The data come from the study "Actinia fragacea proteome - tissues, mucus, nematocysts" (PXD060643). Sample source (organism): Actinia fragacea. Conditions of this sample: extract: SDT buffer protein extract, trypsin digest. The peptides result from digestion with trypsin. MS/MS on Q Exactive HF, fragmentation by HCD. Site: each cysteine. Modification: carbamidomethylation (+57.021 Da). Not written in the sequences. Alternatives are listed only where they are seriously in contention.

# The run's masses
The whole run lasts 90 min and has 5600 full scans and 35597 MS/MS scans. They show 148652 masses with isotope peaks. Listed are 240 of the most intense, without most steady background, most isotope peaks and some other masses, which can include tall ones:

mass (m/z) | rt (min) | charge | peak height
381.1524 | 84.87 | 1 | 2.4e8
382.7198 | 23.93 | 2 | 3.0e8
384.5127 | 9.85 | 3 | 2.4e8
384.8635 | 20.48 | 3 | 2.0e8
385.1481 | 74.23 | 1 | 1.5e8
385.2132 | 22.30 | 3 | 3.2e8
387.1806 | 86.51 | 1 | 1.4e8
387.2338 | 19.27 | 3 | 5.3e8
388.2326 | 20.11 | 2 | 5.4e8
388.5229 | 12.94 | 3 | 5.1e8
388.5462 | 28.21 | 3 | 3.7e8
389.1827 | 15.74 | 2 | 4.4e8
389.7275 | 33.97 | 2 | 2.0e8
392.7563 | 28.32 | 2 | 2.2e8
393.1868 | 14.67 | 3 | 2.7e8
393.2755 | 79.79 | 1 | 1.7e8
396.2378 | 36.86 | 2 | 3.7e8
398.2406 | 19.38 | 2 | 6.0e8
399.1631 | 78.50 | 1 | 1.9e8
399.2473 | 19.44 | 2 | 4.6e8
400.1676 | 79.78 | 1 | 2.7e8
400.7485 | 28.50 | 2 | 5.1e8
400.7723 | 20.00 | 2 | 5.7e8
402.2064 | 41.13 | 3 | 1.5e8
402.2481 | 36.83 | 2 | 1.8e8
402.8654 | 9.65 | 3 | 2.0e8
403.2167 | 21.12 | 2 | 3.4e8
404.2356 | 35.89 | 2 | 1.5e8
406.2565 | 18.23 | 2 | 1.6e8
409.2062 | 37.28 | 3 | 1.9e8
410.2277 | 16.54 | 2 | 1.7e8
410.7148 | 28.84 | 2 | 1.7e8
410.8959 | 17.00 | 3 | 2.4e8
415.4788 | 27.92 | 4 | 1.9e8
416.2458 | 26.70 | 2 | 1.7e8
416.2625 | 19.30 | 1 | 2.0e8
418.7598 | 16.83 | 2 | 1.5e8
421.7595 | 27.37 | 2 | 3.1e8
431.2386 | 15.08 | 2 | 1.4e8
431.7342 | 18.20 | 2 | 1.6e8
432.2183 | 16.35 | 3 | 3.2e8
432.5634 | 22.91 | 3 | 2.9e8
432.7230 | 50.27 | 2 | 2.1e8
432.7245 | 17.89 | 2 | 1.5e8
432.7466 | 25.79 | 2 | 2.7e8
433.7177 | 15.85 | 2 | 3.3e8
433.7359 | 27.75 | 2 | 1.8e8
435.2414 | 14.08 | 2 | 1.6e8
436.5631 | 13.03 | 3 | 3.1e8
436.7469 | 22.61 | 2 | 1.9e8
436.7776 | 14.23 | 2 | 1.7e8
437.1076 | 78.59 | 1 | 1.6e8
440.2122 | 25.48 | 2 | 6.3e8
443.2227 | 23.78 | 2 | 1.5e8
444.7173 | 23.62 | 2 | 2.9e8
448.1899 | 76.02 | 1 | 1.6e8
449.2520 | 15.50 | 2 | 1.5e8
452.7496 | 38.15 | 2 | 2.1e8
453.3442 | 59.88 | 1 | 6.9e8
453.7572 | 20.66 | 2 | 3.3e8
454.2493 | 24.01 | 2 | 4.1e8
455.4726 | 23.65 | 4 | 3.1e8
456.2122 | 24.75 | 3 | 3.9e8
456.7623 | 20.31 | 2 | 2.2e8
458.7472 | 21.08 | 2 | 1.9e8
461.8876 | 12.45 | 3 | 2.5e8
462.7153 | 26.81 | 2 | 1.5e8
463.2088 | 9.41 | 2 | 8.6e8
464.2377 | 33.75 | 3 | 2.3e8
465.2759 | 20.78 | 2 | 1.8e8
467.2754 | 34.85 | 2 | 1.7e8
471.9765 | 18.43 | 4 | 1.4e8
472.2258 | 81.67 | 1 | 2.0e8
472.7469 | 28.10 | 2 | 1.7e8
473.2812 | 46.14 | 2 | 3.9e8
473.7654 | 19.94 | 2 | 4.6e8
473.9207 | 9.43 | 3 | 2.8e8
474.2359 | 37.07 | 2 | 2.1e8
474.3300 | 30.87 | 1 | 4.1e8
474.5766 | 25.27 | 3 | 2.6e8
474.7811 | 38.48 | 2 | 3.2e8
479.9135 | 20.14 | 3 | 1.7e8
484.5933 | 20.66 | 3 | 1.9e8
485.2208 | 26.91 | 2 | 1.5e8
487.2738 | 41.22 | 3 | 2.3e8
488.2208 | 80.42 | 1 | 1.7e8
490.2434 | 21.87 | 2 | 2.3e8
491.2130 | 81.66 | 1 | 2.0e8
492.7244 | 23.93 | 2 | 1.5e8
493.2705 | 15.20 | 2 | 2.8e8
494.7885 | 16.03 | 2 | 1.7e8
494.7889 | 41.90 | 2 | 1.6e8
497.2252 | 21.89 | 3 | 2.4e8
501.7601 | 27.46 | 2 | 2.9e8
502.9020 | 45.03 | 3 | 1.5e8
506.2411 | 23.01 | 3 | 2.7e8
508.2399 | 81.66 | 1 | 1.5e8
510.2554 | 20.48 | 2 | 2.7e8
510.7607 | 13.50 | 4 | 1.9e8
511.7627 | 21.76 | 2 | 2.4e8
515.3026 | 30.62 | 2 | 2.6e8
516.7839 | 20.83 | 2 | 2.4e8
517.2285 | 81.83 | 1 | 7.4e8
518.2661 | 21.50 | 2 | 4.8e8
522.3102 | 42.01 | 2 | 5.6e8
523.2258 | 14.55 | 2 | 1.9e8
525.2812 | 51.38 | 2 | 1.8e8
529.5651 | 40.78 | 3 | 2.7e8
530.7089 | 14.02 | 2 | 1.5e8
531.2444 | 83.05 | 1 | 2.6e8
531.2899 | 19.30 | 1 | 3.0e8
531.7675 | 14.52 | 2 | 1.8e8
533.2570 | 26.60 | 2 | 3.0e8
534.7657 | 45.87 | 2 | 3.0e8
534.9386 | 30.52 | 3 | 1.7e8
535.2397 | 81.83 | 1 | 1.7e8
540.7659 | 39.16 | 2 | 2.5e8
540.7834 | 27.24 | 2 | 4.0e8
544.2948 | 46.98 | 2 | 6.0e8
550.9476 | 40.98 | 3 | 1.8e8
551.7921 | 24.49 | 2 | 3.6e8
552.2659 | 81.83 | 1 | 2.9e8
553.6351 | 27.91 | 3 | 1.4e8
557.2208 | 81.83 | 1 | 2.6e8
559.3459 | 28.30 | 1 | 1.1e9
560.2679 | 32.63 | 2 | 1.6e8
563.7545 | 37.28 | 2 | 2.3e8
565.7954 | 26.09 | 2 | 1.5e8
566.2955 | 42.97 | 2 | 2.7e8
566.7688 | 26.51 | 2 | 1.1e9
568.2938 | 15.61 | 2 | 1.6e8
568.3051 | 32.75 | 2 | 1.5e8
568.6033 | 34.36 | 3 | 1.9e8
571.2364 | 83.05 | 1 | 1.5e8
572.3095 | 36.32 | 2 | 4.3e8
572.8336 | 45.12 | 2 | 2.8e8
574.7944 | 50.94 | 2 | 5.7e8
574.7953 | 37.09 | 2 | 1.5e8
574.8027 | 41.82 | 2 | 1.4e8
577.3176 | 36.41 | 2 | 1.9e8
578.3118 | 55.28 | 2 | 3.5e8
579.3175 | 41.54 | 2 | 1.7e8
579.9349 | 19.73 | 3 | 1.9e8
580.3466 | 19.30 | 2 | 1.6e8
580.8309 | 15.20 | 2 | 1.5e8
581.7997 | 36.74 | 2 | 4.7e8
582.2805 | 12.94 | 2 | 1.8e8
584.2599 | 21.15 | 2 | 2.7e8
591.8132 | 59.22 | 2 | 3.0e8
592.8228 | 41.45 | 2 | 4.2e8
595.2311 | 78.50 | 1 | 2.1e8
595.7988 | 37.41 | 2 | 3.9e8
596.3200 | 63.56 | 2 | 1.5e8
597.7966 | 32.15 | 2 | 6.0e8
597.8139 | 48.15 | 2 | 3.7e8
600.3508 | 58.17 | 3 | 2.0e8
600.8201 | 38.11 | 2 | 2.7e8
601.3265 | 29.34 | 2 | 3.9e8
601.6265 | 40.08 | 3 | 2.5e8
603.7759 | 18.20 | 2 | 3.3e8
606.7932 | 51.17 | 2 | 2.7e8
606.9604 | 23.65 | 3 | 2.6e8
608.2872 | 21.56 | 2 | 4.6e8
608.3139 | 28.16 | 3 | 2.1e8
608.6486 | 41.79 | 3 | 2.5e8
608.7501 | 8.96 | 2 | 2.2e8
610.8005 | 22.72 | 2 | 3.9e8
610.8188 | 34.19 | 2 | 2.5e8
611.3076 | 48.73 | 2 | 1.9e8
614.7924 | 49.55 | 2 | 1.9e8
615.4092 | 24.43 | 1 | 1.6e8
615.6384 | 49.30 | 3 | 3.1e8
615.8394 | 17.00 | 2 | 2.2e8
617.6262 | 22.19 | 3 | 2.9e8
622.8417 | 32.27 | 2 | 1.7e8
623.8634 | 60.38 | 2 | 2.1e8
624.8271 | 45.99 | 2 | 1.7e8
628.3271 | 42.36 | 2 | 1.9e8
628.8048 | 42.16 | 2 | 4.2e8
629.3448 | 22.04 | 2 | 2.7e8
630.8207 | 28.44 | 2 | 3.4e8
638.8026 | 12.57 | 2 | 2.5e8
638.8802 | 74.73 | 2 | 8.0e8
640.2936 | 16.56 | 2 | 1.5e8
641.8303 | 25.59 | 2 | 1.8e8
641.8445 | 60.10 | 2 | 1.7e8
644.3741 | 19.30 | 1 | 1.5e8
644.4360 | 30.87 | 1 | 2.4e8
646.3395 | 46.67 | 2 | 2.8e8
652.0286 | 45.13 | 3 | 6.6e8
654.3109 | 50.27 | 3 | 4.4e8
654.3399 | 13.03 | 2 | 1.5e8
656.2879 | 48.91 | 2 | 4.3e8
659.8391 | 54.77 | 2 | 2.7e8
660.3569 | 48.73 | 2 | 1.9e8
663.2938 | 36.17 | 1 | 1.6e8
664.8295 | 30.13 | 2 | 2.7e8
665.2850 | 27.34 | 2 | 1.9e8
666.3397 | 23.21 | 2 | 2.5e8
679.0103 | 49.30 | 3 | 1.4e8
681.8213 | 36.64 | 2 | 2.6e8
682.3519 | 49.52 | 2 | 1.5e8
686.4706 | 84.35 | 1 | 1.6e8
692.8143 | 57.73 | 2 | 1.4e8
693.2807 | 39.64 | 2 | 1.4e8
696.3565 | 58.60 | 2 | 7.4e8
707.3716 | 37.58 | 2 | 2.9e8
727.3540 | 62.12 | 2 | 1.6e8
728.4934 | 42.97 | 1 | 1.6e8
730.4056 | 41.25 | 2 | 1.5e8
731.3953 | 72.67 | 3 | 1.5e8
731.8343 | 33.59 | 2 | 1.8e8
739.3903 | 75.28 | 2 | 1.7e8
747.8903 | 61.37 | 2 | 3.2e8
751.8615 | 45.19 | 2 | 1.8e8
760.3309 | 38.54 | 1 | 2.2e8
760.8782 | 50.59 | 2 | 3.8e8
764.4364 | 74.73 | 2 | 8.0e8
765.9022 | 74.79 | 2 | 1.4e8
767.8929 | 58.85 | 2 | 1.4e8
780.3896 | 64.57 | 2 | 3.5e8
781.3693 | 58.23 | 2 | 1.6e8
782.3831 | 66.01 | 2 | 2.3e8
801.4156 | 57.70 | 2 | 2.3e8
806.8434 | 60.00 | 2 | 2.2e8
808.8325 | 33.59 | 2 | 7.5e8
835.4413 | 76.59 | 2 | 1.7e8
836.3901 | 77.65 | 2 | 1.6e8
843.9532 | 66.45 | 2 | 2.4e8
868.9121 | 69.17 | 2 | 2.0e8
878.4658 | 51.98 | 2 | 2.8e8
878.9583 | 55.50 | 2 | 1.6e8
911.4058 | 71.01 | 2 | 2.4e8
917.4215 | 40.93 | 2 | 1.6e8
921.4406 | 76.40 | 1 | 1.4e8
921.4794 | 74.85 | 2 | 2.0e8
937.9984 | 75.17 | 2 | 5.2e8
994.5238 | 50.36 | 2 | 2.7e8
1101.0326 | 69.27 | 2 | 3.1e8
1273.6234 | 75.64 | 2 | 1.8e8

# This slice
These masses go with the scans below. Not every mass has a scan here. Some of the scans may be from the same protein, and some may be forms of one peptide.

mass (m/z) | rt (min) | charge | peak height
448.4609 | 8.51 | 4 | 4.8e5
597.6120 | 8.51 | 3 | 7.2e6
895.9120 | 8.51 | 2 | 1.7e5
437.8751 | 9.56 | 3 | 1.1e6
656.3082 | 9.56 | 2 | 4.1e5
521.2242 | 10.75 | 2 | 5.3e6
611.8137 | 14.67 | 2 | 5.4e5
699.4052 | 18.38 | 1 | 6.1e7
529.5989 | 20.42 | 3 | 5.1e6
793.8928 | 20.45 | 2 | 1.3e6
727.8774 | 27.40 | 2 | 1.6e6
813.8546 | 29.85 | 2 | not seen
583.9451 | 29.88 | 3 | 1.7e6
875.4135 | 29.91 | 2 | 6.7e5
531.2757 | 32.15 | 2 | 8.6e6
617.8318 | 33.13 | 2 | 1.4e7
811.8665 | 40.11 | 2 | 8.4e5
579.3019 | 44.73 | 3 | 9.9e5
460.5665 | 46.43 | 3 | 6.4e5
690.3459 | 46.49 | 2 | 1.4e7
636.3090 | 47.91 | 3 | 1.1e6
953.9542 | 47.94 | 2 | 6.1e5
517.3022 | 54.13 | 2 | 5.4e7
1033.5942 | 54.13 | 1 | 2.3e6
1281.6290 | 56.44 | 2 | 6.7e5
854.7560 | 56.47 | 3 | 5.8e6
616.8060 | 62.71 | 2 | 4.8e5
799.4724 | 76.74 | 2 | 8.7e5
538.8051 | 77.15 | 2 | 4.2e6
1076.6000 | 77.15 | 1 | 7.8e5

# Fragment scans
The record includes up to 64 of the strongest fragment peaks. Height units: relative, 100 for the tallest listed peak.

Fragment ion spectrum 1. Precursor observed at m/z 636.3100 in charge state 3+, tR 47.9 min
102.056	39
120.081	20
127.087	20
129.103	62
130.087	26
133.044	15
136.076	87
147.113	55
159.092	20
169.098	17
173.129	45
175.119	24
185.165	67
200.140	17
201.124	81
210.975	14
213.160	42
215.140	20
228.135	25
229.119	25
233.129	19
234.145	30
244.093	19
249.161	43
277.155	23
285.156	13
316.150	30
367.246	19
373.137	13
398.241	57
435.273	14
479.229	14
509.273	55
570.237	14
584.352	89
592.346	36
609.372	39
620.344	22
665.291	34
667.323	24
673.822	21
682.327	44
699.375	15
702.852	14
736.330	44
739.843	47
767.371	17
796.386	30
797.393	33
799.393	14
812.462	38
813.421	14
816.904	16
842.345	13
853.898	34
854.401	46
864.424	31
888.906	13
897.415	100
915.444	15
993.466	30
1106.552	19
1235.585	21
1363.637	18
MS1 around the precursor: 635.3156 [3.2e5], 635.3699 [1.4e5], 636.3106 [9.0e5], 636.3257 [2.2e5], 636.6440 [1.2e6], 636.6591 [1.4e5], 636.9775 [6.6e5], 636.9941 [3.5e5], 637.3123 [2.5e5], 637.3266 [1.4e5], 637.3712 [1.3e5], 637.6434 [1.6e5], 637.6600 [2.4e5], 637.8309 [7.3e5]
Marked peaks: 147.113 [y1 +K], 234.145 [y2 +S], 479.229 [y4 +NM], 665.291 [y6 +GE], 736.330 [y7 +A], 864.424 [y8 +K], 993.466 [y9 +E], 1106.552 [y10 +L], 1235.585 [y11 +E], 682.327 [y12(2+) +Q], 739.843 [y13(2+) +D], 796.386 [y14(2+) +I], 853.898 [y15(2+) +D], 897.415 [y16(2+) +S], 201.124 [b2 +IS], 316.150 [b3 +D], 129.103 [y1-H2O], 130.087 [y1-NH3], 673.822 [y12-NH3(2+)], 888.906 [y16-NH3(2+)], 173.129 [a2], 373.137 [DQE internal], 102.056 [Imm-E], 854.401 [y15(2+) isotope]
Possible sequences:
1) ISDIDQELEKAGENMSK (0.99)
Protein: Tropomyosin-2-like (LOC116287308, A0A6P8H2K8, Actinia tenebrosa)

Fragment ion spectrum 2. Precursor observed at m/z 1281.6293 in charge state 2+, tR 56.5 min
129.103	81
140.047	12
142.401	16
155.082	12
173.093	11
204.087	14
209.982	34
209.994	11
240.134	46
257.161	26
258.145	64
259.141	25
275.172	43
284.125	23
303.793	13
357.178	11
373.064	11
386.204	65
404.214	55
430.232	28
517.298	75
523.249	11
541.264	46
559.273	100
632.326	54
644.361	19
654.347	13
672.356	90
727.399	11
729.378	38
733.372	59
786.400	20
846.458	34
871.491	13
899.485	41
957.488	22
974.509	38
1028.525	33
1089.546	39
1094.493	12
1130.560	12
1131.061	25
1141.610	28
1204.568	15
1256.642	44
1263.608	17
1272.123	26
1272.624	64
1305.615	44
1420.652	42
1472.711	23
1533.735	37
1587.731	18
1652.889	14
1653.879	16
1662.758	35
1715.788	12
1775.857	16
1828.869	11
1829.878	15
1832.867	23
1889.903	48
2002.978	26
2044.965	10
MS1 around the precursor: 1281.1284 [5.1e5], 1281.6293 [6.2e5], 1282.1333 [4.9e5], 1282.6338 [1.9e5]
Marked peaks: 275.172 [y2 +QK], 404.214 [y3 +E], 517.298 [y4 +I], 632.326 [y5 +N[+0.9840]], 733.372 [y6 +T], 846.458 [y7 +L], 974.509 [y8 +Q], 1089.546 [y9 +D], 1204.568 [y10 +D], 1305.615 [y11 +T], 1420.652 [y12 +D], 1533.735 [y13 +L], 1662.758 [y14 +E], 1775.857 [y15 +L], 1832.867 [y16 +G], 1889.903 [y17 +G], 2002.978 [y18 +L], 1130.560 [y20(2+) +KE], 173.093 [b2 +AT], 430.232 [b4 +EK], 559.273 [b5 +E], 672.356 [b6 +L], 729.378 [b7 +G], 786.400 [b8 +G], 899.485 [b9 +L], 1028.525 [b10 +E], 1141.610 [b11 +L], 1256.642 [b12 +D], 1472.711 [b14 +TD], 1587.731 [b15 +D], 1715.788 [b16 +Q], 1828.869 [b17 +L], 2044.965 [b19 +TN[+0.9840]], 129.103 [y1-H2O], 257.161 [y2-H2O], 258.145 [y2-NH3], 386.204 [y3-H2O], 957.488 [y8-NH3], 155.082 [b2-H2O], 284.125 [b3-H2O], 541.264 [b5-H2O], 654.347 [b6-H2O], 644.361 [a6], 871.491 [a9], 1272.123 [precursor-H2O(2+)], 1272.624 [precursor-NH3(2+)], 357.178 [DQL internal], 1131.061 [y20(2+) isotope], 1829.878 [b17 isotope]
Possible sequences:
1) ATEKELGGLELDTDDQLTN[+0.9840]IEQK with an M+1 precursor (0.90)
Protein: Tropomyosin-2-like (LOC116287308, A0A6P8H2K8, Actinia tenebrosa)

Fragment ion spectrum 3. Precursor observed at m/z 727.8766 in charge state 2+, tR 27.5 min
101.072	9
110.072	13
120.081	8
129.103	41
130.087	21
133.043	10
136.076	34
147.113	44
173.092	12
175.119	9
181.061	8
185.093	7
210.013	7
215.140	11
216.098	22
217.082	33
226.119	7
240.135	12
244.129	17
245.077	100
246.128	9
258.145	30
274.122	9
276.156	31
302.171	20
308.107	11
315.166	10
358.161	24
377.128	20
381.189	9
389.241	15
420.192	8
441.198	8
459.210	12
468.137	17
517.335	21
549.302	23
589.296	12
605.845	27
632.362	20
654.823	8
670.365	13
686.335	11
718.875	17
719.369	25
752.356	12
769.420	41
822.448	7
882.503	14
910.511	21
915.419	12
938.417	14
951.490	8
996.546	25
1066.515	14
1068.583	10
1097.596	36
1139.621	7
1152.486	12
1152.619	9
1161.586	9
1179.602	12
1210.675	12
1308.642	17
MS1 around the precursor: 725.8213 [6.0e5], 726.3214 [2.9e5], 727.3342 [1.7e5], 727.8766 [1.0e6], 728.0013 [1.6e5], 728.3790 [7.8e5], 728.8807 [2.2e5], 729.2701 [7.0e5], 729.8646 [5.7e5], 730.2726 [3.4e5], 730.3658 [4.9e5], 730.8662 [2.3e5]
Marked peaks: no assignments
Possible sequences: none found

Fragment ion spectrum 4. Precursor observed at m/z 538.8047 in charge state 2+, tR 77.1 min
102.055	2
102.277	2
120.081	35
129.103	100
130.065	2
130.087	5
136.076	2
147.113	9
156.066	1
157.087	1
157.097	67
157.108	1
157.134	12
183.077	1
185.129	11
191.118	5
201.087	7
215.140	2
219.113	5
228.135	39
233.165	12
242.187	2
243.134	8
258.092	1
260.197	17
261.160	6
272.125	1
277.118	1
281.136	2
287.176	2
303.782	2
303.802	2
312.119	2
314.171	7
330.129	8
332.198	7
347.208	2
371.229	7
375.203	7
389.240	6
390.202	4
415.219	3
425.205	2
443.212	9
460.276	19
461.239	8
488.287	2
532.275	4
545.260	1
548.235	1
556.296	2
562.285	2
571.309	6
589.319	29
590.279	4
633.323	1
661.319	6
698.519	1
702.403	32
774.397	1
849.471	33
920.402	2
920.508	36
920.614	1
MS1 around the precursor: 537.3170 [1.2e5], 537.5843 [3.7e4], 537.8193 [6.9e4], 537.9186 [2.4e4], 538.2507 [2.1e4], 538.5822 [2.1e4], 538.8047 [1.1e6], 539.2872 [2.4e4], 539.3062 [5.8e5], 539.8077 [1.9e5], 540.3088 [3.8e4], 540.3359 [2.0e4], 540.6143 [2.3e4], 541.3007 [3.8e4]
Marked peaks: 147.113 [y1 +K], 260.197 [y2 +L], 389.240 [y3 +E], 460.276 [y4 +A], 589.319 [y5 +E], 702.403 [y6 +L], 849.471 [y7 +F], 920.508 [y8 +A], 157.097 [b1 +[+43.0058]-I], 228.135 [b2 +A], 375.203 [b3 +F], 488.287 [b4 +L], 130.087 [y1-NH3], 242.187 [y2-H2O], 371.229 [y3-H2O], 571.309 [y5-H2O], 129.103 [a1], 347.208 [a3], 183.077 [EA-H2O internal], 191.118 [AF-CO internal], 201.087 [EA internal], 215.140 [LE-CO internal], 219.113 [AF internal], 233.165 [FL-CO internal], 243.134 [LE internal], 261.160 [FL internal], 312.119 [EAE-H2O internal], 314.171 [LEA internal], 330.129 [EAE internal], 332.198 [AFL internal], 390.202 [FLE internal], 443.212 [LEAE internal], 461.239 [AFLE internal], 102.055 [Imm-E], 120.081 [Imm-F]
Possible sequences:
1) [+43.0058]-IAFLEAELK (0.90)
Protein: Tropomyosin-2-like (LOC116287308, A0A6P8H2K8, Actinia tenebrosa)

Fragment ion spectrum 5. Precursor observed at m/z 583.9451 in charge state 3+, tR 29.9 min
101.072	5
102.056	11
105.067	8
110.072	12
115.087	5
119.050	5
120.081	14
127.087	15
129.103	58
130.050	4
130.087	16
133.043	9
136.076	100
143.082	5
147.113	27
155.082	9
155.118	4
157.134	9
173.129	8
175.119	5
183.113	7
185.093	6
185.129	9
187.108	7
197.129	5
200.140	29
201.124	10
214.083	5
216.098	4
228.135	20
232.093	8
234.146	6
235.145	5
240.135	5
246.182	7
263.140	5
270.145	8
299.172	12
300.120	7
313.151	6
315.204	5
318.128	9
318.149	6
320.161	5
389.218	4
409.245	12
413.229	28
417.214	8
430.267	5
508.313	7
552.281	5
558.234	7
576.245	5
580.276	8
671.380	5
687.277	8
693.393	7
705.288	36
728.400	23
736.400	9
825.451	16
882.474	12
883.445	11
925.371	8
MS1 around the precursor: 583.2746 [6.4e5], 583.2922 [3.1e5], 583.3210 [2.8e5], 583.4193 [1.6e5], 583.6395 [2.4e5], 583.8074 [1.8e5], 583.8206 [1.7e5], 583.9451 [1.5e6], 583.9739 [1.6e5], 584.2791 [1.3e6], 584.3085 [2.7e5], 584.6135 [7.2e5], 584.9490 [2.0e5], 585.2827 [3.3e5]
Marked peaks: 147.113 [y1 +K], 246.182 [y2 +V], 409.245 [y3 +Y], 508.313 [y4 +V], 671.380 [y5 +Y], 728.400 [y6 +G], 825.451 [y7 +P], 413.229 [y7(2+)], 882.474 [y8 +G], 576.245 [b5], 705.288 [b6 +E], 925.371 [b8 +YG], 129.103 [y1-H2O], 130.087 [y1-NH3], 558.234 [b5-H2O], 687.277 [b6-H2O], 127.087 [GP-CO internal], 155.082 [GP internal], 235.145 [YV-CO internal], 263.140 [YV internal], 320.161 [GYV internal], 417.214 [PGYV internal], 580.276 [PGYVY internal], 102.056 [Imm-E], 133.043 [Imm-C(cam)], 136.076 [Imm-Y]
Possible sequences:
1) KGCETEYGPGYVYVK (0.99)
Protein: Uncharacterized protein LOC116293621 (LOC116293621, A0A6P8HKN2, Actinia tenebrosa)

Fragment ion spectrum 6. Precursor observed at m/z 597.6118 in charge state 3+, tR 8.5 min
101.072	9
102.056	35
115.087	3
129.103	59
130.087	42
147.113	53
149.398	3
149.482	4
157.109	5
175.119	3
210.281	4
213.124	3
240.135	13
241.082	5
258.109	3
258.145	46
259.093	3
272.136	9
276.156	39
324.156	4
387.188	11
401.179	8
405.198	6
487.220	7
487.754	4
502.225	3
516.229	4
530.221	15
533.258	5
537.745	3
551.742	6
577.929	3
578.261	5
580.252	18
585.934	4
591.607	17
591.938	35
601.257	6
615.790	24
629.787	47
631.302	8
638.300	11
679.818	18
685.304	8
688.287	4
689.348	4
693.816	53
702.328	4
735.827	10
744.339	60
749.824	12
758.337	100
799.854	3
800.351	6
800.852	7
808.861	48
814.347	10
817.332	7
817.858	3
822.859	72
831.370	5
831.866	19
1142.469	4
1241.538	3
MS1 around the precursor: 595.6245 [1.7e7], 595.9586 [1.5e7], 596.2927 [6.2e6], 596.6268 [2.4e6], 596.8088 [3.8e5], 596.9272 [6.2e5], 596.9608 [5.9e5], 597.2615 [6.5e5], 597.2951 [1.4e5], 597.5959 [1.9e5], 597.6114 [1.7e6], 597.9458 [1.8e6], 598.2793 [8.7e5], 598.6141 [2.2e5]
Marked peaks: 147.113 [y1 +K], 276.156 [y2 +E], 405.198 [y3 +E], 533.258 [y4 +Q], 689.348 [y6 +GV], 487.754 [y8(2+) +RE], 631.302 [y11(2+) +ASE], 817.858 [y14(2+) +DEE], 272.136 [b2 +RD], 401.179 [b3 +E], 530.221 [b4 +E], 601.257 [b5 +A], 688.287 [b6 +S], 817.332 [b7 +E], 487.220 [b8(2+) +R], 551.742 [b9(2+) +E], 580.252 [b10(2+) +G], 629.787 [b11(2+) +V], 693.816 [b12(2+) +Q], 758.337 [b13(2+) +E], 822.859 [b14(2+) +E], 129.103 [y1-H2O], 130.087 [y1-NH3], 258.145 [y2-H2O], 387.188 [y3-H2O], 516.229 [y4-NH3], 808.861 [y14-H2O(2+)], 1142.469 [b10-NH3], 1241.538 [b11-NH3], 685.304 [b12-NH3(2+)], 749.824 [b13-NH3(2+)], 814.347 [b14-NH3(2+)], 502.225 [a4], 591.607 [precursor-H2O(3+)], 591.938 [precursor-NH3(3+)], 241.082 [EE-H2O internal], 258.109 [QE internal], 259.093 [EE internal], 101.072 [Imm-Q], 102.056 [Imm-E]
Possible sequences:
1) RDEEASEREGVQEEK (0.99)
Protein: Tropomyosin-2-like (LOC116287308, A0A6P8H2K8, Actinia tenebrosa)

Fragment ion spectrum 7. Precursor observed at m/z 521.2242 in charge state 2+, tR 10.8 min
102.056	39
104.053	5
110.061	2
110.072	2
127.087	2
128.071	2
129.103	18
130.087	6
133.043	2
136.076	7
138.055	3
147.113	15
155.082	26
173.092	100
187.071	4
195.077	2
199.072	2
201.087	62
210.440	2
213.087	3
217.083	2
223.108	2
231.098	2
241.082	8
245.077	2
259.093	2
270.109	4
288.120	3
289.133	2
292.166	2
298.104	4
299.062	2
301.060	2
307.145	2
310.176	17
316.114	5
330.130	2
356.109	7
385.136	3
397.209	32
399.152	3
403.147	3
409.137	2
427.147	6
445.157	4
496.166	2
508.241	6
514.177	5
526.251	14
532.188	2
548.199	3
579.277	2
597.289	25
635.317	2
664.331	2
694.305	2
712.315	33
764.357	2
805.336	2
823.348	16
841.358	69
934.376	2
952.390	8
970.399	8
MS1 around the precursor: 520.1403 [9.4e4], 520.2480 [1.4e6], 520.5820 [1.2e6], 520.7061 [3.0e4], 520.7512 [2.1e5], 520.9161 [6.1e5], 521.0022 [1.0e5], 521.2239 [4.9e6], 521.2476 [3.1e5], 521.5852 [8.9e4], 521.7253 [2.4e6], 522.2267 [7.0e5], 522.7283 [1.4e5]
Marked peaks: 147.113 [y1 +K], 310.176 [y2 +Y], 397.209 [y3 +S], 526.251 [y4 +E], 597.289 [y5 +A], 712.315 [y6 +D], 841.358 [y7 +E], 970.399 [y8 +E], 201.087 [b2 +AE], 330.130 [b3 +E], 445.157 [b4 +D], 129.103 [y1-H2O], 130.087 [y1-NH3], 292.166 [y2-H2O], 508.241 [y4-H2O], 579.277 [y5-H2O], 694.305 [y6-H2O], 823.348 [y7-H2O], 952.390 [y8-H2O], 427.147 [b4-H2O], 173.092 [a2], 187.071 [DA internal], 199.072 [ES-H2O internal], 217.083 [ES internal], 231.098 [EE-CO internal], 241.082 [EE-H2O internal], 245.077 [ED internal], 259.093 [EE internal], 270.109 [AES-H2O internal], 288.120 [AES internal], 298.104 [EDA-H2O internal], 316.114 [EDA internal], 403.147 [DAES internal], 102.056 [Imm-E], 136.076 [Imm-Y]
Possible sequences:
1) AEEDAESYK (0.99)
Protein: Tropomyosin-2-like (LOC116287308, A0A6P8H2K8, Actinia tenebrosa)

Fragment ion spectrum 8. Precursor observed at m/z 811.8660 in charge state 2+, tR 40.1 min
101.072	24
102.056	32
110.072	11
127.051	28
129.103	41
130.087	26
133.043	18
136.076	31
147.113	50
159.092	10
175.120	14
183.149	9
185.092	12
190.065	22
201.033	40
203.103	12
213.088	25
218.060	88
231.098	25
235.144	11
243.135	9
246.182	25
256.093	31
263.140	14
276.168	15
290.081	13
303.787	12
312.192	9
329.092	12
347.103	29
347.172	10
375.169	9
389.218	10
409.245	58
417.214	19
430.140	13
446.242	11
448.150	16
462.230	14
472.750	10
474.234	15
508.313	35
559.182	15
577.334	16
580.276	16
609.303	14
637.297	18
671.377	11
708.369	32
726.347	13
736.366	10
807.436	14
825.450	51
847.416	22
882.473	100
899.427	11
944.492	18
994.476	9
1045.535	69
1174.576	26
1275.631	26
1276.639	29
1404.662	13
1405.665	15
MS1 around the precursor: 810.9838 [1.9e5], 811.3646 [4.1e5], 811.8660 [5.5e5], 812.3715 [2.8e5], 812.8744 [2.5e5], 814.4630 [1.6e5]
Marked peaks: 147.113 [y1 +K], 246.182 [y2 +V], 409.245 [y3 +Y], 508.313 [y4 +V], 671.377 [y5 +Y], 825.450 [y7 +PG], 882.473 [y8 +G], 1045.535 [y9 +Y], 1174.576 [y10 +E], 1275.631 [y11 +T], 1404.662 [y12 +E], 218.060 [b2 +GC], 347.103 [b3 +E], 448.150 [b4 +T], 129.103 [y1-H2O], 130.087 [y1-NH3], 329.092 [b3-H2O], 430.140 [b4-H2O], 559.182 [b5-H2O], 190.065 [a2], 203.103 [ET-CO internal], 213.088 [ET-H2O internal], 231.098 [ET internal], 235.144 [YV-CO internal], 263.140 [YV internal], 290.081 [CE internal], 375.169 [YGPG internal], 417.214 [PGYV internal], 580.276 [PGYVY internal], 102.056 [Imm-E], 133.043 [Imm-C(cam)], 136.076 [Imm-Y], 1276.639 [y11 isotope], 1405.665 [y12 isotope]
Possible sequences:
1) GCETEYGPGYVYVK with an M+1 precursor (0.99)
Protein: Uncharacterized protein LOC116293621 (LOC116293621, A0A6P8HKN2, Actinia tenebrosa)

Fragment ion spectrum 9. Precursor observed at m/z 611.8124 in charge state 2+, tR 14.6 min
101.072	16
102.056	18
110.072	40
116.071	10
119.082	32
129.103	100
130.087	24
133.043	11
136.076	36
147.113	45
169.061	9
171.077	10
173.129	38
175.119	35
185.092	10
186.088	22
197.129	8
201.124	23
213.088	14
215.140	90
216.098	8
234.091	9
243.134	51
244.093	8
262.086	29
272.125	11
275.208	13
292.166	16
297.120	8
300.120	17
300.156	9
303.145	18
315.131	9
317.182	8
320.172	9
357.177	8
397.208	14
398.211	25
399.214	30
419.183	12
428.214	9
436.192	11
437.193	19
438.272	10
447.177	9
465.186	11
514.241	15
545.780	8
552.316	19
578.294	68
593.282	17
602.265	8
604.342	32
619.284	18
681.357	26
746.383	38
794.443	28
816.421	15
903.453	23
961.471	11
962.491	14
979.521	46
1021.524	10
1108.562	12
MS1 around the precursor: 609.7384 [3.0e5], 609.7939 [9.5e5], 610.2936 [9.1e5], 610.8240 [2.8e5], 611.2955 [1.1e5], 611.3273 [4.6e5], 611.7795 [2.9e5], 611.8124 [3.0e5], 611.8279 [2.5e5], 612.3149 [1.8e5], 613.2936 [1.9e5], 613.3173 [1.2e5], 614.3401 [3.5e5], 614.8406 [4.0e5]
Marked peaks: 175.119 [y1 +R], 604.342 [y5], 816.421 [y7 +PD], 903.453 [y8 +S], 320.172 [b2 +YR], 619.284 [b5 +SPD], 303.145 [b2-NH3], 101.072 [Imm-Q], 136.076 [Imm-Y]
Possible sequences:
1) YRSPDTQSLR (0.90)
Protein: TAR DNA-binding protein 43-like (LOC116303252, A0A6P8IP16, Actinia tenebrosa)

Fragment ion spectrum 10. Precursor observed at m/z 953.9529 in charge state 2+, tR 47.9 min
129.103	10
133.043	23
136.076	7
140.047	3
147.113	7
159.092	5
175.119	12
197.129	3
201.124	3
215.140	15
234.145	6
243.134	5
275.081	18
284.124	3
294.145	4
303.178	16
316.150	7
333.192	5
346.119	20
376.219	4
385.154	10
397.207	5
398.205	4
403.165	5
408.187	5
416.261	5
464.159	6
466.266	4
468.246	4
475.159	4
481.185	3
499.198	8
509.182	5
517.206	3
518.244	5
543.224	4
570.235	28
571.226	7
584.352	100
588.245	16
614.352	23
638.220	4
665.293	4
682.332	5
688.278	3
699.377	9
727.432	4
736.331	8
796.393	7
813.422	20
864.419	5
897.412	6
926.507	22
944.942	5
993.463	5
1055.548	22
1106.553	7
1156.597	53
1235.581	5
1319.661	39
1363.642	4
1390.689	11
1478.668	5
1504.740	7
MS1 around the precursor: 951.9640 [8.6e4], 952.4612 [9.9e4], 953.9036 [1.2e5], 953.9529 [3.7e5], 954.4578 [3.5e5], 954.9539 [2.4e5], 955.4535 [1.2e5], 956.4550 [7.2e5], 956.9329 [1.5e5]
The same neutral mass as scan 1, at another charge and at about the same time. Shared peaks include scan 1's y7, y8, y9, y10, y11, y12(2+), y14(2+) and y16(2+).
Marked peaks: 147.113 [y1 +K], 234.145 [y2 +S], 665.293 [y6], 736.331 [y7 +A], 864.419 [y8 +K], 993.463 [y9 +E], 1106.553 [y10 +L], 1235.581 [y11 +E], 1363.642 [y12 +Q], 682.332 [y12(2+)], 1478.668 [y13 +D], 796.393 [y14(2+) +I], 897.412 [y16(2+) +SD], 201.124 [b2 +IS], 316.150 [b3 +D], 129.103 [y1-H2O], 944.942 [precursor-H2O(2+)]
Possible sequences:
1) ISDIDQELEKAGENMSK (0.90)
Protein: Tropomyosin-2-like (LOC116287308, A0A6P8H2K8, Actinia tenebrosa)

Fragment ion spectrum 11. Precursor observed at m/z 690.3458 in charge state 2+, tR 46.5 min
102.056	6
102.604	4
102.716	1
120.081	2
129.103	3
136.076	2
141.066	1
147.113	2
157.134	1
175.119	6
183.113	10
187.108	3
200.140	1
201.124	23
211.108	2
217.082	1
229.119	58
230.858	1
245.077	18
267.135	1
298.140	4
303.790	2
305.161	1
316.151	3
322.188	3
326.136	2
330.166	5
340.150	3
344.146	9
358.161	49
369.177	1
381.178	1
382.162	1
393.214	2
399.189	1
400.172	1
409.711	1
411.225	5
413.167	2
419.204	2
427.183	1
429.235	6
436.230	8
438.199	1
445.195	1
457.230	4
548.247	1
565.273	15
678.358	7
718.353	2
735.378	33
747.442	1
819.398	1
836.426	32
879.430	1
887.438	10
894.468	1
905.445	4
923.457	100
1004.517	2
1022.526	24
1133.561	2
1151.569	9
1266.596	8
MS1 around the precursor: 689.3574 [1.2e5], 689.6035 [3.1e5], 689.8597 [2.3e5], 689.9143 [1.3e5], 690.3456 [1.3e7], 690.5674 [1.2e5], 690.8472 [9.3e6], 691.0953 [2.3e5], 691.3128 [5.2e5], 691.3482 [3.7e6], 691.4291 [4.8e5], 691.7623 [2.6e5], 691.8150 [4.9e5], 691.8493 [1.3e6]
Marked peaks: 175.119 [y1 +R], 322.188 [y2 +F], 436.230 [y3 +N], 565.273 [y4 +E], 678.358 [y5 +I], 735.378 [y6 +G], 836.426 [y7 +T], 923.457 [y8 +S], 1022.526 [y9 +V], 1151.569 [y10 +E], 1266.596 [y11 +D], 229.119 [b2 +LD], 358.161 [b3 +E], 457.230 [b4 +V], 305.161 [y2-NH3], 419.204 [y3-NH3], 548.247 [y4-NH3], 718.353 [y6-NH3], 819.398 [y7-NH3], 409.711 [y7-H2O(2+)], 905.445 [y8-H2O], 1004.517 [y9-H2O], 1133.561 [y10-H2O], 211.108 [b2-H2O], 340.150 [b3-H2O], 201.124 [a2], 330.166 [a3], 429.235 [a4], 187.108 [VS internal], 217.082 [DE-CO internal], 245.077 [DE internal], 298.140 [EVS-H2O internal], 316.151 [EVS internal], 326.136 [DEV-H2O internal], 344.146 [DEV internal], 102.056 [Imm-E], 120.081 [Imm-F]
Possible sequences:
1) LDEVSTGIENFR (0.99)
Protein: Tropomyosin-2-like (LOC116287308, A0A6P8H2K8, Actinia tenebrosa)

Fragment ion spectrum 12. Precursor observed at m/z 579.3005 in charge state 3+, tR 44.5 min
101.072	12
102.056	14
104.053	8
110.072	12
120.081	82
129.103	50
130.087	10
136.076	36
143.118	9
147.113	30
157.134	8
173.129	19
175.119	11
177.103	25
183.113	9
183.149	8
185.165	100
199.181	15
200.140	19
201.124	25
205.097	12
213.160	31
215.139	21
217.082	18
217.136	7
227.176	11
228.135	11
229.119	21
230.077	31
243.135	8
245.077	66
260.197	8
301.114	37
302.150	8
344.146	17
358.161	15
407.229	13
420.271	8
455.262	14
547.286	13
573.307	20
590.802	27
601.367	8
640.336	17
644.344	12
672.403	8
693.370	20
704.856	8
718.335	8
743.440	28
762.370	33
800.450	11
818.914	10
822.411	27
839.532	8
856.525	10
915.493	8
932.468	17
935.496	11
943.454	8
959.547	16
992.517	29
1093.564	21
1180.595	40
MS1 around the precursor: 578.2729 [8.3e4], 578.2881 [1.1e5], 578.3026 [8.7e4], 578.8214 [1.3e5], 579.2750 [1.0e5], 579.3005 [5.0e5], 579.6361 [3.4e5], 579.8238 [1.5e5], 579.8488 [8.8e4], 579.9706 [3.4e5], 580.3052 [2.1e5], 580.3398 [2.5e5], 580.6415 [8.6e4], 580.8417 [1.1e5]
Marked peaks: 147.113 [y1 +K], 693.370 [y5], 822.411 [y6 +E], 935.496 [y7 +I], 992.517 [y8 +G], 1093.564 [y9 +T], 547.286 [y9(2+)], 1180.595 [y10 +S], 590.802 [y10(2+)], 640.336 [y11(2+) +V], 704.856 [y12(2+) +E], 762.370 [y13(2+) +D], 818.914 [y14(2+) +L], 213.160 [b2 +VL], 129.103 [y1-H2O], 130.087 [y1-NH3], 185.165 [a2], 201.124 [LD-CO internal], 215.139 [IE-CO internal], 217.082 [DE-CO internal], 229.119 [LD internal], 243.135 [IE internal], 245.077 [DE internal], 344.146 [DEV internal], 358.161 [LDE internal], 102.056 [Imm-E], 120.081 [Imm-F]
Possible sequences:
1) VLDEVSTGIENFREK (0.99)
Protein: Tropomyosin-2-like (LOC116287308, A0A6P8H2K8, Actinia tenebrosa)

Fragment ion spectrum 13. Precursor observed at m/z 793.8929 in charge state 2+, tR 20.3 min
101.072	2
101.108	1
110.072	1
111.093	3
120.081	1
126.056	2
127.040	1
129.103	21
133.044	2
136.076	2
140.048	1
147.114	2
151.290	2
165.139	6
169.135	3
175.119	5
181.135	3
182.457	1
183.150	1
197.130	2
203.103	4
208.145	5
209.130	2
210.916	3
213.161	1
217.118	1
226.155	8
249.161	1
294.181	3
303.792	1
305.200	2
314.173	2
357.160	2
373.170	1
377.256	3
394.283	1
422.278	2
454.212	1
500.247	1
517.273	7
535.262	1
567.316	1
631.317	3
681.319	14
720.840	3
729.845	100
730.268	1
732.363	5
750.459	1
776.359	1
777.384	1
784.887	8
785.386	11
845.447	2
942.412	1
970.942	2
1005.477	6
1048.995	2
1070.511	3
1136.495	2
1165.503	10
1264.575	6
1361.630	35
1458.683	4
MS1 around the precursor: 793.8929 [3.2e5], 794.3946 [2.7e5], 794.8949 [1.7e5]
Marked peaks: 175.119 [y1 +R], 517.273 [y5], 631.317 [y6 +N], 732.363 [y7 +T], 845.447 [y8 +L], 1005.477 [y9 +C], 1165.503 [y10 +C], 1264.575 [y11 +V], 1361.630 [y12 +P], 681.319 [y12(2+)], 1458.683 [y13 +P], 729.845 [y13(2+)], 226.155 [b2 +KP], 422.278 [b4 +PV], 1070.511 [b9], 500.247 [y5-NH3], 720.840 [y13-H2O(2+)], 208.145 [b2-H2O], 209.130 [b2-NH3], 305.200 [b3-H2O], 101.108 [a1], 394.283 [a4], 784.887 [precursor-H2O(2+)], 785.386 [precursor-NH3(2+)], 169.135 [PV-CO internal], 197.130 [PV internal], 294.181 [PPV internal], 357.160 [PVC internal], 454.212 [PPVC internal], 133.044 [Imm-C(cam)]
Possible sequences:
1) KPPVCCLTNPSTGR (0.99)
Protein: Uncharacterized protein LOC116293621 (LOC116293621, A0A6P8HKN2, Actinia tenebrosa)

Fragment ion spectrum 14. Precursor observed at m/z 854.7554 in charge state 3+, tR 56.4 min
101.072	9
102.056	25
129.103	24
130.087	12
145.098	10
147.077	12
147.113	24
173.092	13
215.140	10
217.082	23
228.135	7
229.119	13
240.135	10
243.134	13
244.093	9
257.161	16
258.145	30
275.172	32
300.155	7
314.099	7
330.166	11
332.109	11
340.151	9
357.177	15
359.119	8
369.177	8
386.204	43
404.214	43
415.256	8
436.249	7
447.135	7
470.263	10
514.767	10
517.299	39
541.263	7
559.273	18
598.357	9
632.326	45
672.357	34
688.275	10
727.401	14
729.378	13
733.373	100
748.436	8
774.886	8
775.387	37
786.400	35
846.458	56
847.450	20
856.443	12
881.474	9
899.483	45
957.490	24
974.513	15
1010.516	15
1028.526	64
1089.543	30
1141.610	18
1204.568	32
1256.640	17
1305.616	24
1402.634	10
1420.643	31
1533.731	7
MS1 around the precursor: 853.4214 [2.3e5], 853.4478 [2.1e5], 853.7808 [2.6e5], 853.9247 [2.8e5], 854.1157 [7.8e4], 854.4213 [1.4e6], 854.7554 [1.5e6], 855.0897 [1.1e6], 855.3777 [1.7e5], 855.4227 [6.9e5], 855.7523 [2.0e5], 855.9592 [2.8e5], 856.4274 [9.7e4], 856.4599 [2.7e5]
Marked peaks: 147.113 [y1 +K], 275.172 [y2 +Q], 404.214 [y3 +E], 517.299 [y4 +I], 632.326 [y5 +N[+0.9840]], 733.373 [y6 +T], 846.458 [y7 +L], 974.513 [y8 +Q], 1089.543 [y9 +D], 1204.568 [y10 +D], 1305.616 [y11 +T], 1420.643 [y12 +D], 1533.731 [y13 +L], 173.092 [b2 +AT], 559.273 [b5 +EKE], 672.357 [b6 +L], 729.378 [b7 +G], 786.400 [b8 +G], 899.483 [b9 +L], 1028.526 [b10 +E], 514.767 [b10(2+)], 1141.610 [b11 +L], 1256.640 [b12 +D], 129.103 [y1-H2O], 130.087 [y1-NH3], 257.161 [y2-H2O], 258.145 [y2-NH3], 386.204 [y3-H2O], 957.490 [y8-NH3], 1402.634 [y12-H2O], 541.263 [b5-H2O], 881.474 [b9-H2O], 1010.516 [b10-H2O], 145.098 [a2], 215.140 [LT internal], 217.082 [DT internal], 228.135 [LGG internal], 229.119 [LD internal], 243.134 [EL internal], 244.093 [DQ internal], 300.155 [ELG internal], 314.099 [DTD-H2O internal], 330.166 [LDT internal], 332.109 [DTD internal], 357.177 [DQL internal], 359.119 [DDQ internal], 447.135 [DTDD internal], 101.072 [Imm-Q], 102.056 [Imm-E]
Possible sequences:
1) ATEKELGGLELDTDDQLTN[+0.9840]IEQK with an M+1 precursor (0.90)
Protein: Tropomyosin-2-like (LOC116287308, A0A6P8H2K8, Actinia tenebrosa)

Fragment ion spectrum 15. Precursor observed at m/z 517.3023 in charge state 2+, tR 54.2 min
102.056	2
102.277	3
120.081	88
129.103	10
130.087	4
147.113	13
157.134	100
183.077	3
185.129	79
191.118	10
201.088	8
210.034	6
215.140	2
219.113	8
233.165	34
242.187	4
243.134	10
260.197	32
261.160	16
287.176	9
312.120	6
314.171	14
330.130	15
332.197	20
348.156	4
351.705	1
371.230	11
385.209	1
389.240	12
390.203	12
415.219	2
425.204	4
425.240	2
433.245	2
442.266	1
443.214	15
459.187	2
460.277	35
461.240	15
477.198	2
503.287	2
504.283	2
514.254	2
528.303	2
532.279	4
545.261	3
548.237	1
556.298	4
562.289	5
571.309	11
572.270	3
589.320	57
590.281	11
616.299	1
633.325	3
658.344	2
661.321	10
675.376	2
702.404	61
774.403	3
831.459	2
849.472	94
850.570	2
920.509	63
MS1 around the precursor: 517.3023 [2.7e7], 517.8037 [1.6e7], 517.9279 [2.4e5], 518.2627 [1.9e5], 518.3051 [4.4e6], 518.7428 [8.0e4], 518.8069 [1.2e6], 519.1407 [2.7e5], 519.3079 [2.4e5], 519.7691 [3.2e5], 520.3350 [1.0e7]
Against scan 4, the neutral mass is about 43.00 Da lighter. Recurring here: scan 4's y1, y2, y3, y4, y5, y6, y7 and y8. Moved by the same mass: scan 4's b2 to 185.129, b3 to 332.197.
Marked peaks: 147.113 [y1 +K], 260.197 [y2 +L], 389.240 [y3 +E], 460.277 [y4 +A], 589.320 [y5 +E], 702.404 [y6 +L], 351.705 [y6(2+)], 849.472 [y7 +F], 425.240 [y7(2+)], 920.509 [y8 +A], 185.129 [b2 +IA], 332.197 [b3 +F], 774.403 [b7], 129.103 [y1-H2O], 130.087 [y1-NH3], 242.187 [y2-H2O], 371.230 [y3-H2O], 442.266 [y4-H2O], 571.309 [y5-H2O], 831.459 [y7-H2O], 157.134 [a2], 183.077 [EA-H2O internal], 191.118 [AF-CO internal], 201.088 [EA internal], 215.140 [LE-CO internal], 219.113 [AF internal], 233.165 [FL-CO internal], 243.134 [LE internal], 261.160 [FL internal], 312.120 [EAE-H2O internal], 314.171 [LEA internal], 330.130 [EAE internal], 390.203 [FLE internal], 443.214 [LEAE internal], 461.240 [AFLE internal], 102.056 [Imm-E], 120.081 [Imm-F]
Possible sequences:
1) IAFLEAELK (0.99)
Protein: Tropomyosin-2-like (LOC116287308, A0A6P8H2K8, Actinia tenebrosa)

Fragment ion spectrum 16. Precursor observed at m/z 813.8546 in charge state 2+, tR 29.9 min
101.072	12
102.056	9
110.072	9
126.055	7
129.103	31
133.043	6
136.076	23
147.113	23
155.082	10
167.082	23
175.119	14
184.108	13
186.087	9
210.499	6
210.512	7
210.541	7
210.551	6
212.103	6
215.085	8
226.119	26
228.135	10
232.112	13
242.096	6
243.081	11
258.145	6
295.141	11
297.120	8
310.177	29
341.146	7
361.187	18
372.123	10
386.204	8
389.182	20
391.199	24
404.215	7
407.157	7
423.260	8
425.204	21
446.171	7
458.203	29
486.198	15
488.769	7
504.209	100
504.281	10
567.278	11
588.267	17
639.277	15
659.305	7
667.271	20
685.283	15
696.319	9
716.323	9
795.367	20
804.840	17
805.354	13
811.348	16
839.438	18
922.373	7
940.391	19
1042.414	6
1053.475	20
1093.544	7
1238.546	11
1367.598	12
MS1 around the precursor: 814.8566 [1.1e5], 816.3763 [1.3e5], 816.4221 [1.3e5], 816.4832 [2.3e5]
Marked peaks: 147.113 [y1 +K], 404.215 [y3 +QE], 567.278 [y4 +Y], 696.319 [y5 +E], 811.348 [y6 +D], 940.391 [y7 +E], 1053.475 [y8 +L], 1238.546 [y10 +GQ], 1367.598 [y11 +E], 446.171 [b4], 129.103 [y1-H2O], 258.145 [y2-H2O], 386.204 [y3-H2O], 922.373 [y7-H2O], 242.096 [b2-H2O], 243.081 [b2-NH3], 372.123 [b3-NH3], 1042.414 [b9-H2O], 101.072 [a1], 232.112 [a2], 804.840 [precursor-H2O(2+)], 102.056 [Imm-E], 136.076 [Imm-Y]
Possible sequences:
1) QMEGQLEDEYQEK (0.99)
Protein: Unconventional myosin-XVIIIa-like (LOC116286766, A0A6P8H9N8, Actinia tenebrosa)

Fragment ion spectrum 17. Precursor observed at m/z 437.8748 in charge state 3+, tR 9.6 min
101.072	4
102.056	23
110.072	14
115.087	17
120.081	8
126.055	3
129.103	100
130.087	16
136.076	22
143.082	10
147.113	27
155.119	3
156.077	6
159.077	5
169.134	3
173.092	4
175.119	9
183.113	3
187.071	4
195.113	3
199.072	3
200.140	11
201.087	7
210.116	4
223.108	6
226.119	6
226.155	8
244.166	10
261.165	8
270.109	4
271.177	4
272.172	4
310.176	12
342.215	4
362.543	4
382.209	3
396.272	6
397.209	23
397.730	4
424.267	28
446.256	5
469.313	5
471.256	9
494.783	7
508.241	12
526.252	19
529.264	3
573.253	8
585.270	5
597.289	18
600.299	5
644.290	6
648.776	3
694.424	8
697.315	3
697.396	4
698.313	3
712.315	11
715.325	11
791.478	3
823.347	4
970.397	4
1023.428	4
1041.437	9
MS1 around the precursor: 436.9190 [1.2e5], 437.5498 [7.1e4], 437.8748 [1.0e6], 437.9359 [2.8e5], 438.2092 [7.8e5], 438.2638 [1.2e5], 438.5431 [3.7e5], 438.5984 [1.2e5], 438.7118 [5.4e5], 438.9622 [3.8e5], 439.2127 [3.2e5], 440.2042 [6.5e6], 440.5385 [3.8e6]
Relative to scan 7, the neutral mass is about 270.17 Da heavier. The peaks in common include that scan's y1, y2, y3, y4, y5, y6 and y8. Moved by the same mass: scan 7's b2 to 471.256 (b5 here), b3 to 600.299 (b6 here), b4 to 715.325 (b7 here).
Marked peaks: 147.113 [y1 +K], 310.176 [y2 +Y], 397.209 [y3 +S], 526.252 [y4 +E], 597.289 [y5 +A], 712.315 [y6 +D], 970.397 [y8 +EE], 1041.437 [y9 +A], 585.270 [y10(2+) +K], 143.082 [b2 +AA], 271.177 [b3 +K], 342.215 [b4 +A], 471.256 [b5 +E], 600.299 [b6 +E], 715.325 [b7 +D], 129.103 [y1-H2O], 130.087 [y1-NH3], 508.241 [y4-H2O], 823.347 [y7-H2O], 1023.428 [y9-H2O], 697.315 [b7-H2O], 115.087 [a2], 159.077 [DA-CO internal], 173.092 [AE-CO internal], 187.071 [DA internal], 200.140 [AK internal], 201.087 [AE internal], 102.056 [Imm-E], 136.076 [Imm-Y]
Possible sequences:
1) AAKAEEDAESYK (0.99)
Protein: Tropomyosin-2-like (LOC116287308, A0A6P8H2K8, Actinia tenebrosa)

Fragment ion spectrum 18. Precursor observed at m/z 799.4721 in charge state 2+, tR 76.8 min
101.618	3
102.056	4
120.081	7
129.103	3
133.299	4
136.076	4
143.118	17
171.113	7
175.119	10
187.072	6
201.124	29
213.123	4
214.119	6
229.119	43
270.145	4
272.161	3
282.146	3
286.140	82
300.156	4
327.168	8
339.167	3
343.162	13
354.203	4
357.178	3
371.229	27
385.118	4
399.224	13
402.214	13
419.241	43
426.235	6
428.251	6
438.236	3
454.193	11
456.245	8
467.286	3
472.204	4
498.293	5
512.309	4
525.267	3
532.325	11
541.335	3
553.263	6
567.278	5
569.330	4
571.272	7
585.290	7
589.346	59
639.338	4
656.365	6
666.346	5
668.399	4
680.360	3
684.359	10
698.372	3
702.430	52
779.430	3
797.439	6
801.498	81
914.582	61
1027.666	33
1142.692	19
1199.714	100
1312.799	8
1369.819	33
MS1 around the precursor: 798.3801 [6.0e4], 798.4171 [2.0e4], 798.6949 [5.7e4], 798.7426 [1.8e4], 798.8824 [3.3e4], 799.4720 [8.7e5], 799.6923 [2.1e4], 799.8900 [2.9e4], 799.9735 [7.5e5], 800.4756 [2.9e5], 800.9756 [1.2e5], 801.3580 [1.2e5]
Marked peaks: 175.119 [y1 +R], 419.241 [y3 +PF], 532.325 [y4 +L], 589.346 [y5 +G], 702.430 [y6 +L], 801.498 [y7 +V], 914.582 [y8 +I], 1027.666 [y9 +L], 1142.692 [y10 +D], 1199.714 [y11 +G], 1312.799 [y12 +I], 1369.819 [y13 +G], 229.119 [b2 +VE], 286.140 [b3 +G], 399.224 [b4 +I], 456.245 [b5 +G], 571.272 [b6 +D], 684.359 [b7 +L], 797.439 [b8 +I], 402.214 [y3-NH3], 438.236 [b5-H2O], 553.263 [b6-H2O], 666.346 [b7-H2O], 779.430 [b8-H2O], 201.124 [a2], 371.229 [a4], 428.251 [a5], 656.365 [a7], 143.118 [GI-CO internal], 171.113 [GI internal], 187.072 [EG internal], 282.146 [EGI-H2O internal], 300.156 [EGI internal], 343.162 [GIGD internal], 357.178 [EGIG internal], 102.056 [Imm-E], 120.081 [Imm-F]
Possible sequences:
1) VEGIGDLIVLGLPFR (0.99)
Protein: TAR DNA-binding protein 43-like (LOC116303252, A0A6P8IP16, Actinia tenebrosa)

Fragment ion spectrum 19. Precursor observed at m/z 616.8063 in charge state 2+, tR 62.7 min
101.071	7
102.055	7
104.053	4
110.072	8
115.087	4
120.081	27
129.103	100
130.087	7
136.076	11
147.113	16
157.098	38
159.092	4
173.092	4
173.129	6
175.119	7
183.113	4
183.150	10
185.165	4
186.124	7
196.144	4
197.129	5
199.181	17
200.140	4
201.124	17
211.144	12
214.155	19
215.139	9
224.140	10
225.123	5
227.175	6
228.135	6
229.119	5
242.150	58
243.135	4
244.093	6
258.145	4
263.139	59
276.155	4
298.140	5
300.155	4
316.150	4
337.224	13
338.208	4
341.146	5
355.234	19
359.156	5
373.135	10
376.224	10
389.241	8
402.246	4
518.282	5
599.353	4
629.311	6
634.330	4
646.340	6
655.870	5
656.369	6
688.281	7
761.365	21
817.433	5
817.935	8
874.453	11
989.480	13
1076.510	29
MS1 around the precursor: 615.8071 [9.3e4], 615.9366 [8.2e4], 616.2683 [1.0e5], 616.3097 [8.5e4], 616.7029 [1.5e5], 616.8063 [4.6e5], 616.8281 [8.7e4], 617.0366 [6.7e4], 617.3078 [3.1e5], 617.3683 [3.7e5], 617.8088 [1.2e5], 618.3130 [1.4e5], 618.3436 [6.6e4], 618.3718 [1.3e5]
Marked peaks: 147.113 [y1 +K], 276.155 [y2 +E], 389.241 [y3 +L], 518.282 [y4 +E], 646.340 [y5 +Q], 761.365 [y6 +D], 874.453 [y7 +I], 989.480 [y8 +D], 1076.510 [y9 +S], 157.098 [b1 +[+43.0058]-I], 359.156 [b3 +SD], 130.087 [y1-NH3], 258.145 [y2-H2O], 629.311 [y5-NH3], 341.146 [b3-H2O], 129.103 [a1], 298.140 [SDI-H2O internal], 316.150 [SDI internal], 373.135 [DQE internal], 101.071 [Imm-Q], 102.055 [Imm-E]
Possible sequences:
1) [+43.0058]-ISDIDQELEK (0.90)
Protein: Tropomyosin-2-like (LOC116287308, A0A6P8H2K8, Actinia tenebrosa)

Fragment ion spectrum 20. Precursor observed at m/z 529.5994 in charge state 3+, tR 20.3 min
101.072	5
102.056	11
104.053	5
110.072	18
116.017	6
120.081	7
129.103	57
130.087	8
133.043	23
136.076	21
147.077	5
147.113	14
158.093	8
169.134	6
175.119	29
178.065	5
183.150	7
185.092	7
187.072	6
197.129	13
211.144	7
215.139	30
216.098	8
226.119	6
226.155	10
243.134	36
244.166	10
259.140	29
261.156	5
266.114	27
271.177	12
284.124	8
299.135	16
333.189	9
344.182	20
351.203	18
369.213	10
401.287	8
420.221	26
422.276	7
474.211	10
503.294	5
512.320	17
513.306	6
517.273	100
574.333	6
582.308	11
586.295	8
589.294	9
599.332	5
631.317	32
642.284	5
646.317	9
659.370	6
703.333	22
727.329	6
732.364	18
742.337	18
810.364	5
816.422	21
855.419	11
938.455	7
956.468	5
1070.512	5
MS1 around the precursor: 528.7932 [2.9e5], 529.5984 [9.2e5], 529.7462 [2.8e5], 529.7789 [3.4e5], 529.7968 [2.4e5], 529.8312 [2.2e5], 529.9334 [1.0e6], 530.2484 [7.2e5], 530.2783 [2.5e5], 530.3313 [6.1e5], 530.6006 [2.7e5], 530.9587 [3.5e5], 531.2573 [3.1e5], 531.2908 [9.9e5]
Same neutral mass as scan 13, in a different charge state and at about the same time. Recurring here: that scan's b2, b4, b9, y1, y5, y6 and y7.
Marked peaks: 175.119 [y1 +R], 333.189 [y3 +TG], 420.221 [y4 +S], 517.273 [y5 +P], 259.140 [y5(2+)], 631.317 [y6 +N], 732.364 [y7 +T], 226.155 [b2 +KP], 422.276 [b4 +PV], 582.308 [b5 +C], 742.337 [b6 +C], 855.419 [b7 +L], 956.468 [b8 +T], 1070.512 [b9 +N], 158.093 [y1-NH3], 938.455 [b8-H2O], 299.135 [NPS internal], 727.329 [PPVCCL internal], 133.043 [Imm-C(cam)]
Possible sequences:
1) KPPVCCLTNPSTGR (0.99)
Protein: Uncharacterized protein LOC116293621 (LOC116293621, A0A6P8HKN2, Actinia tenebrosa)

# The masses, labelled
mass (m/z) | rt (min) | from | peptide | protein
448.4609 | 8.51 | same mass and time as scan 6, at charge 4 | RDEEASEREGVQEEK | Tropomyosin-2-like (A0A6P8H2K8)
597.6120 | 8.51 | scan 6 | RDEEASEREGVQEEK | Tropomyosin-2-like (A0A6P8H2K8)
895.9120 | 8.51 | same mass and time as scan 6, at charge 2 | RDEEASEREGVQEEK | Tropomyosin-2-like (A0A6P8H2K8)
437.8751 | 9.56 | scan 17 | AAKAEEDAESYK | Tropomyosin-2-like (A0A6P8H2K8)
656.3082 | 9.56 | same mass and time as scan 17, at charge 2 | AAKAEEDAESYK | Tropomyosin-2-like (A0A6P8H2K8)
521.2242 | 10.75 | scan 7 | AEEDAESYK | Tropomyosin-2-like (A0A6P8H2K8)
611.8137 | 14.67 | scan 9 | YRSPDTQSLR | TAR DNA-binding protein 43-like (A0A6P8IP16)
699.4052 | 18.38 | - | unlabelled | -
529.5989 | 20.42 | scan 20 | KPPVCCLTNPSTGR | Uncharacterized protein LOC116293621 (A0A6P8HKN2)
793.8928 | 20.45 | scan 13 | KPPVCCLTNPSTGR | Uncharacterized protein LOC116293621 (A0A6P8HKN2)
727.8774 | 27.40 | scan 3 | unlabelled | -
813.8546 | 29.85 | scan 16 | QMEGQLEDEYQEK | Unconventional myosin-XVIIIa-like (A0A6P8H9N8)
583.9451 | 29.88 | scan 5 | KGCETEYGPGYVYVK | Uncharacterized protein LOC116293621 (A0A6P8HKN2)
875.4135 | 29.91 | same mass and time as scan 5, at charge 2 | KGCETEYGPGYVYVK | Uncharacterized protein LOC116293621 (A0A6P8HKN2)
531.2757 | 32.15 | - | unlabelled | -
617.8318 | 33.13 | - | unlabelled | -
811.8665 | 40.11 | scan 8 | GCETEYGPGYVYVK with an M+1 precursor | Uncharacterized protein LOC116293621 (A0A6P8HKN2)
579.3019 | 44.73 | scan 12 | VLDEVSTGIENFREK | Tropomyosin-2-like (A0A6P8H2K8)
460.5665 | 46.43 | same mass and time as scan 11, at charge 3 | LDEVSTGIENFR | Tropomyosin-2-like (A0A6P8H2K8)
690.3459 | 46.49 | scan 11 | LDEVSTGIENFR | Tropomyosin-2-like (A0A6P8H2K8)
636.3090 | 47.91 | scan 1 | ISDIDQELEKAGENMSK | Tropomyosin-2-like (A0A6P8H2K8)
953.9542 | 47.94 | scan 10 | ISDIDQELEKAGENMSK | Tropomyosin-2-like (A0A6P8H2K8)
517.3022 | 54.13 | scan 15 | IAFLEAELK | Tropomyosin-2-like (A0A6P8H2K8)
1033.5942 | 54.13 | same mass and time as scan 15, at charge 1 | IAFLEAELK | Tropomyosin-2-like (A0A6P8H2K8)
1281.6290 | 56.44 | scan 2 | ATEKELGGLELDTDDQLTN[+0.9840]IEQK with an M+1 precursor | Tropomyosin-2-like (A0A6P8H2K8)
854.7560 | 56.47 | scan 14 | ATEKELGGLELDTDDQLTN[+0.9840]IEQK with an M+1 precursor | Tropomyosin-2-like (A0A6P8H2K8)
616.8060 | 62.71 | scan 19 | [+43.0058]-ISDIDQELEK | Tropomyosin-2-like (A0A6P8H2K8)
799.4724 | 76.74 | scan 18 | VEGIGDLIVLGLPFR | TAR DNA-binding protein 43-like (A0A6P8IP16)
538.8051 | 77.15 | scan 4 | [+43.0058]-IAFLEAELK | Tropomyosin-2-like (A0A6P8H2K8)
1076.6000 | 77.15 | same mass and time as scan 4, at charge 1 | [+43.0058]-IAFLEAELK | Tropomyosin-2-like (A0A6P8H2K8)

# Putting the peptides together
- Scans 1, 2, 4, 6, 7, 10, 11, 12, 14, 15, 17 and 19: 9 peptides of Tropomyosin-2-like (LOC116287308, A0A6P8H2K8, Actinia tenebrosa). These scans cover residues 41-52, 88-110, 153-169, 173-196 and 215-229 of its 248 residues.
- Scans 5, 8, 13 and 20: 3 peptides of Uncharacterized protein LOC116293621 (LOC116293621, A0A6P8HKN2, Actinia tenebrosa). These scans cover residues 152-166 and 189-202 of its 220 residues.
- Scans 9 and 18: 2 peptides of TAR DNA-binding protein 43-like (LOC116303252, A0A6P8IP16, Actinia tenebrosa). These scans cover residues 45-54 and 107-121 of its 343 residues.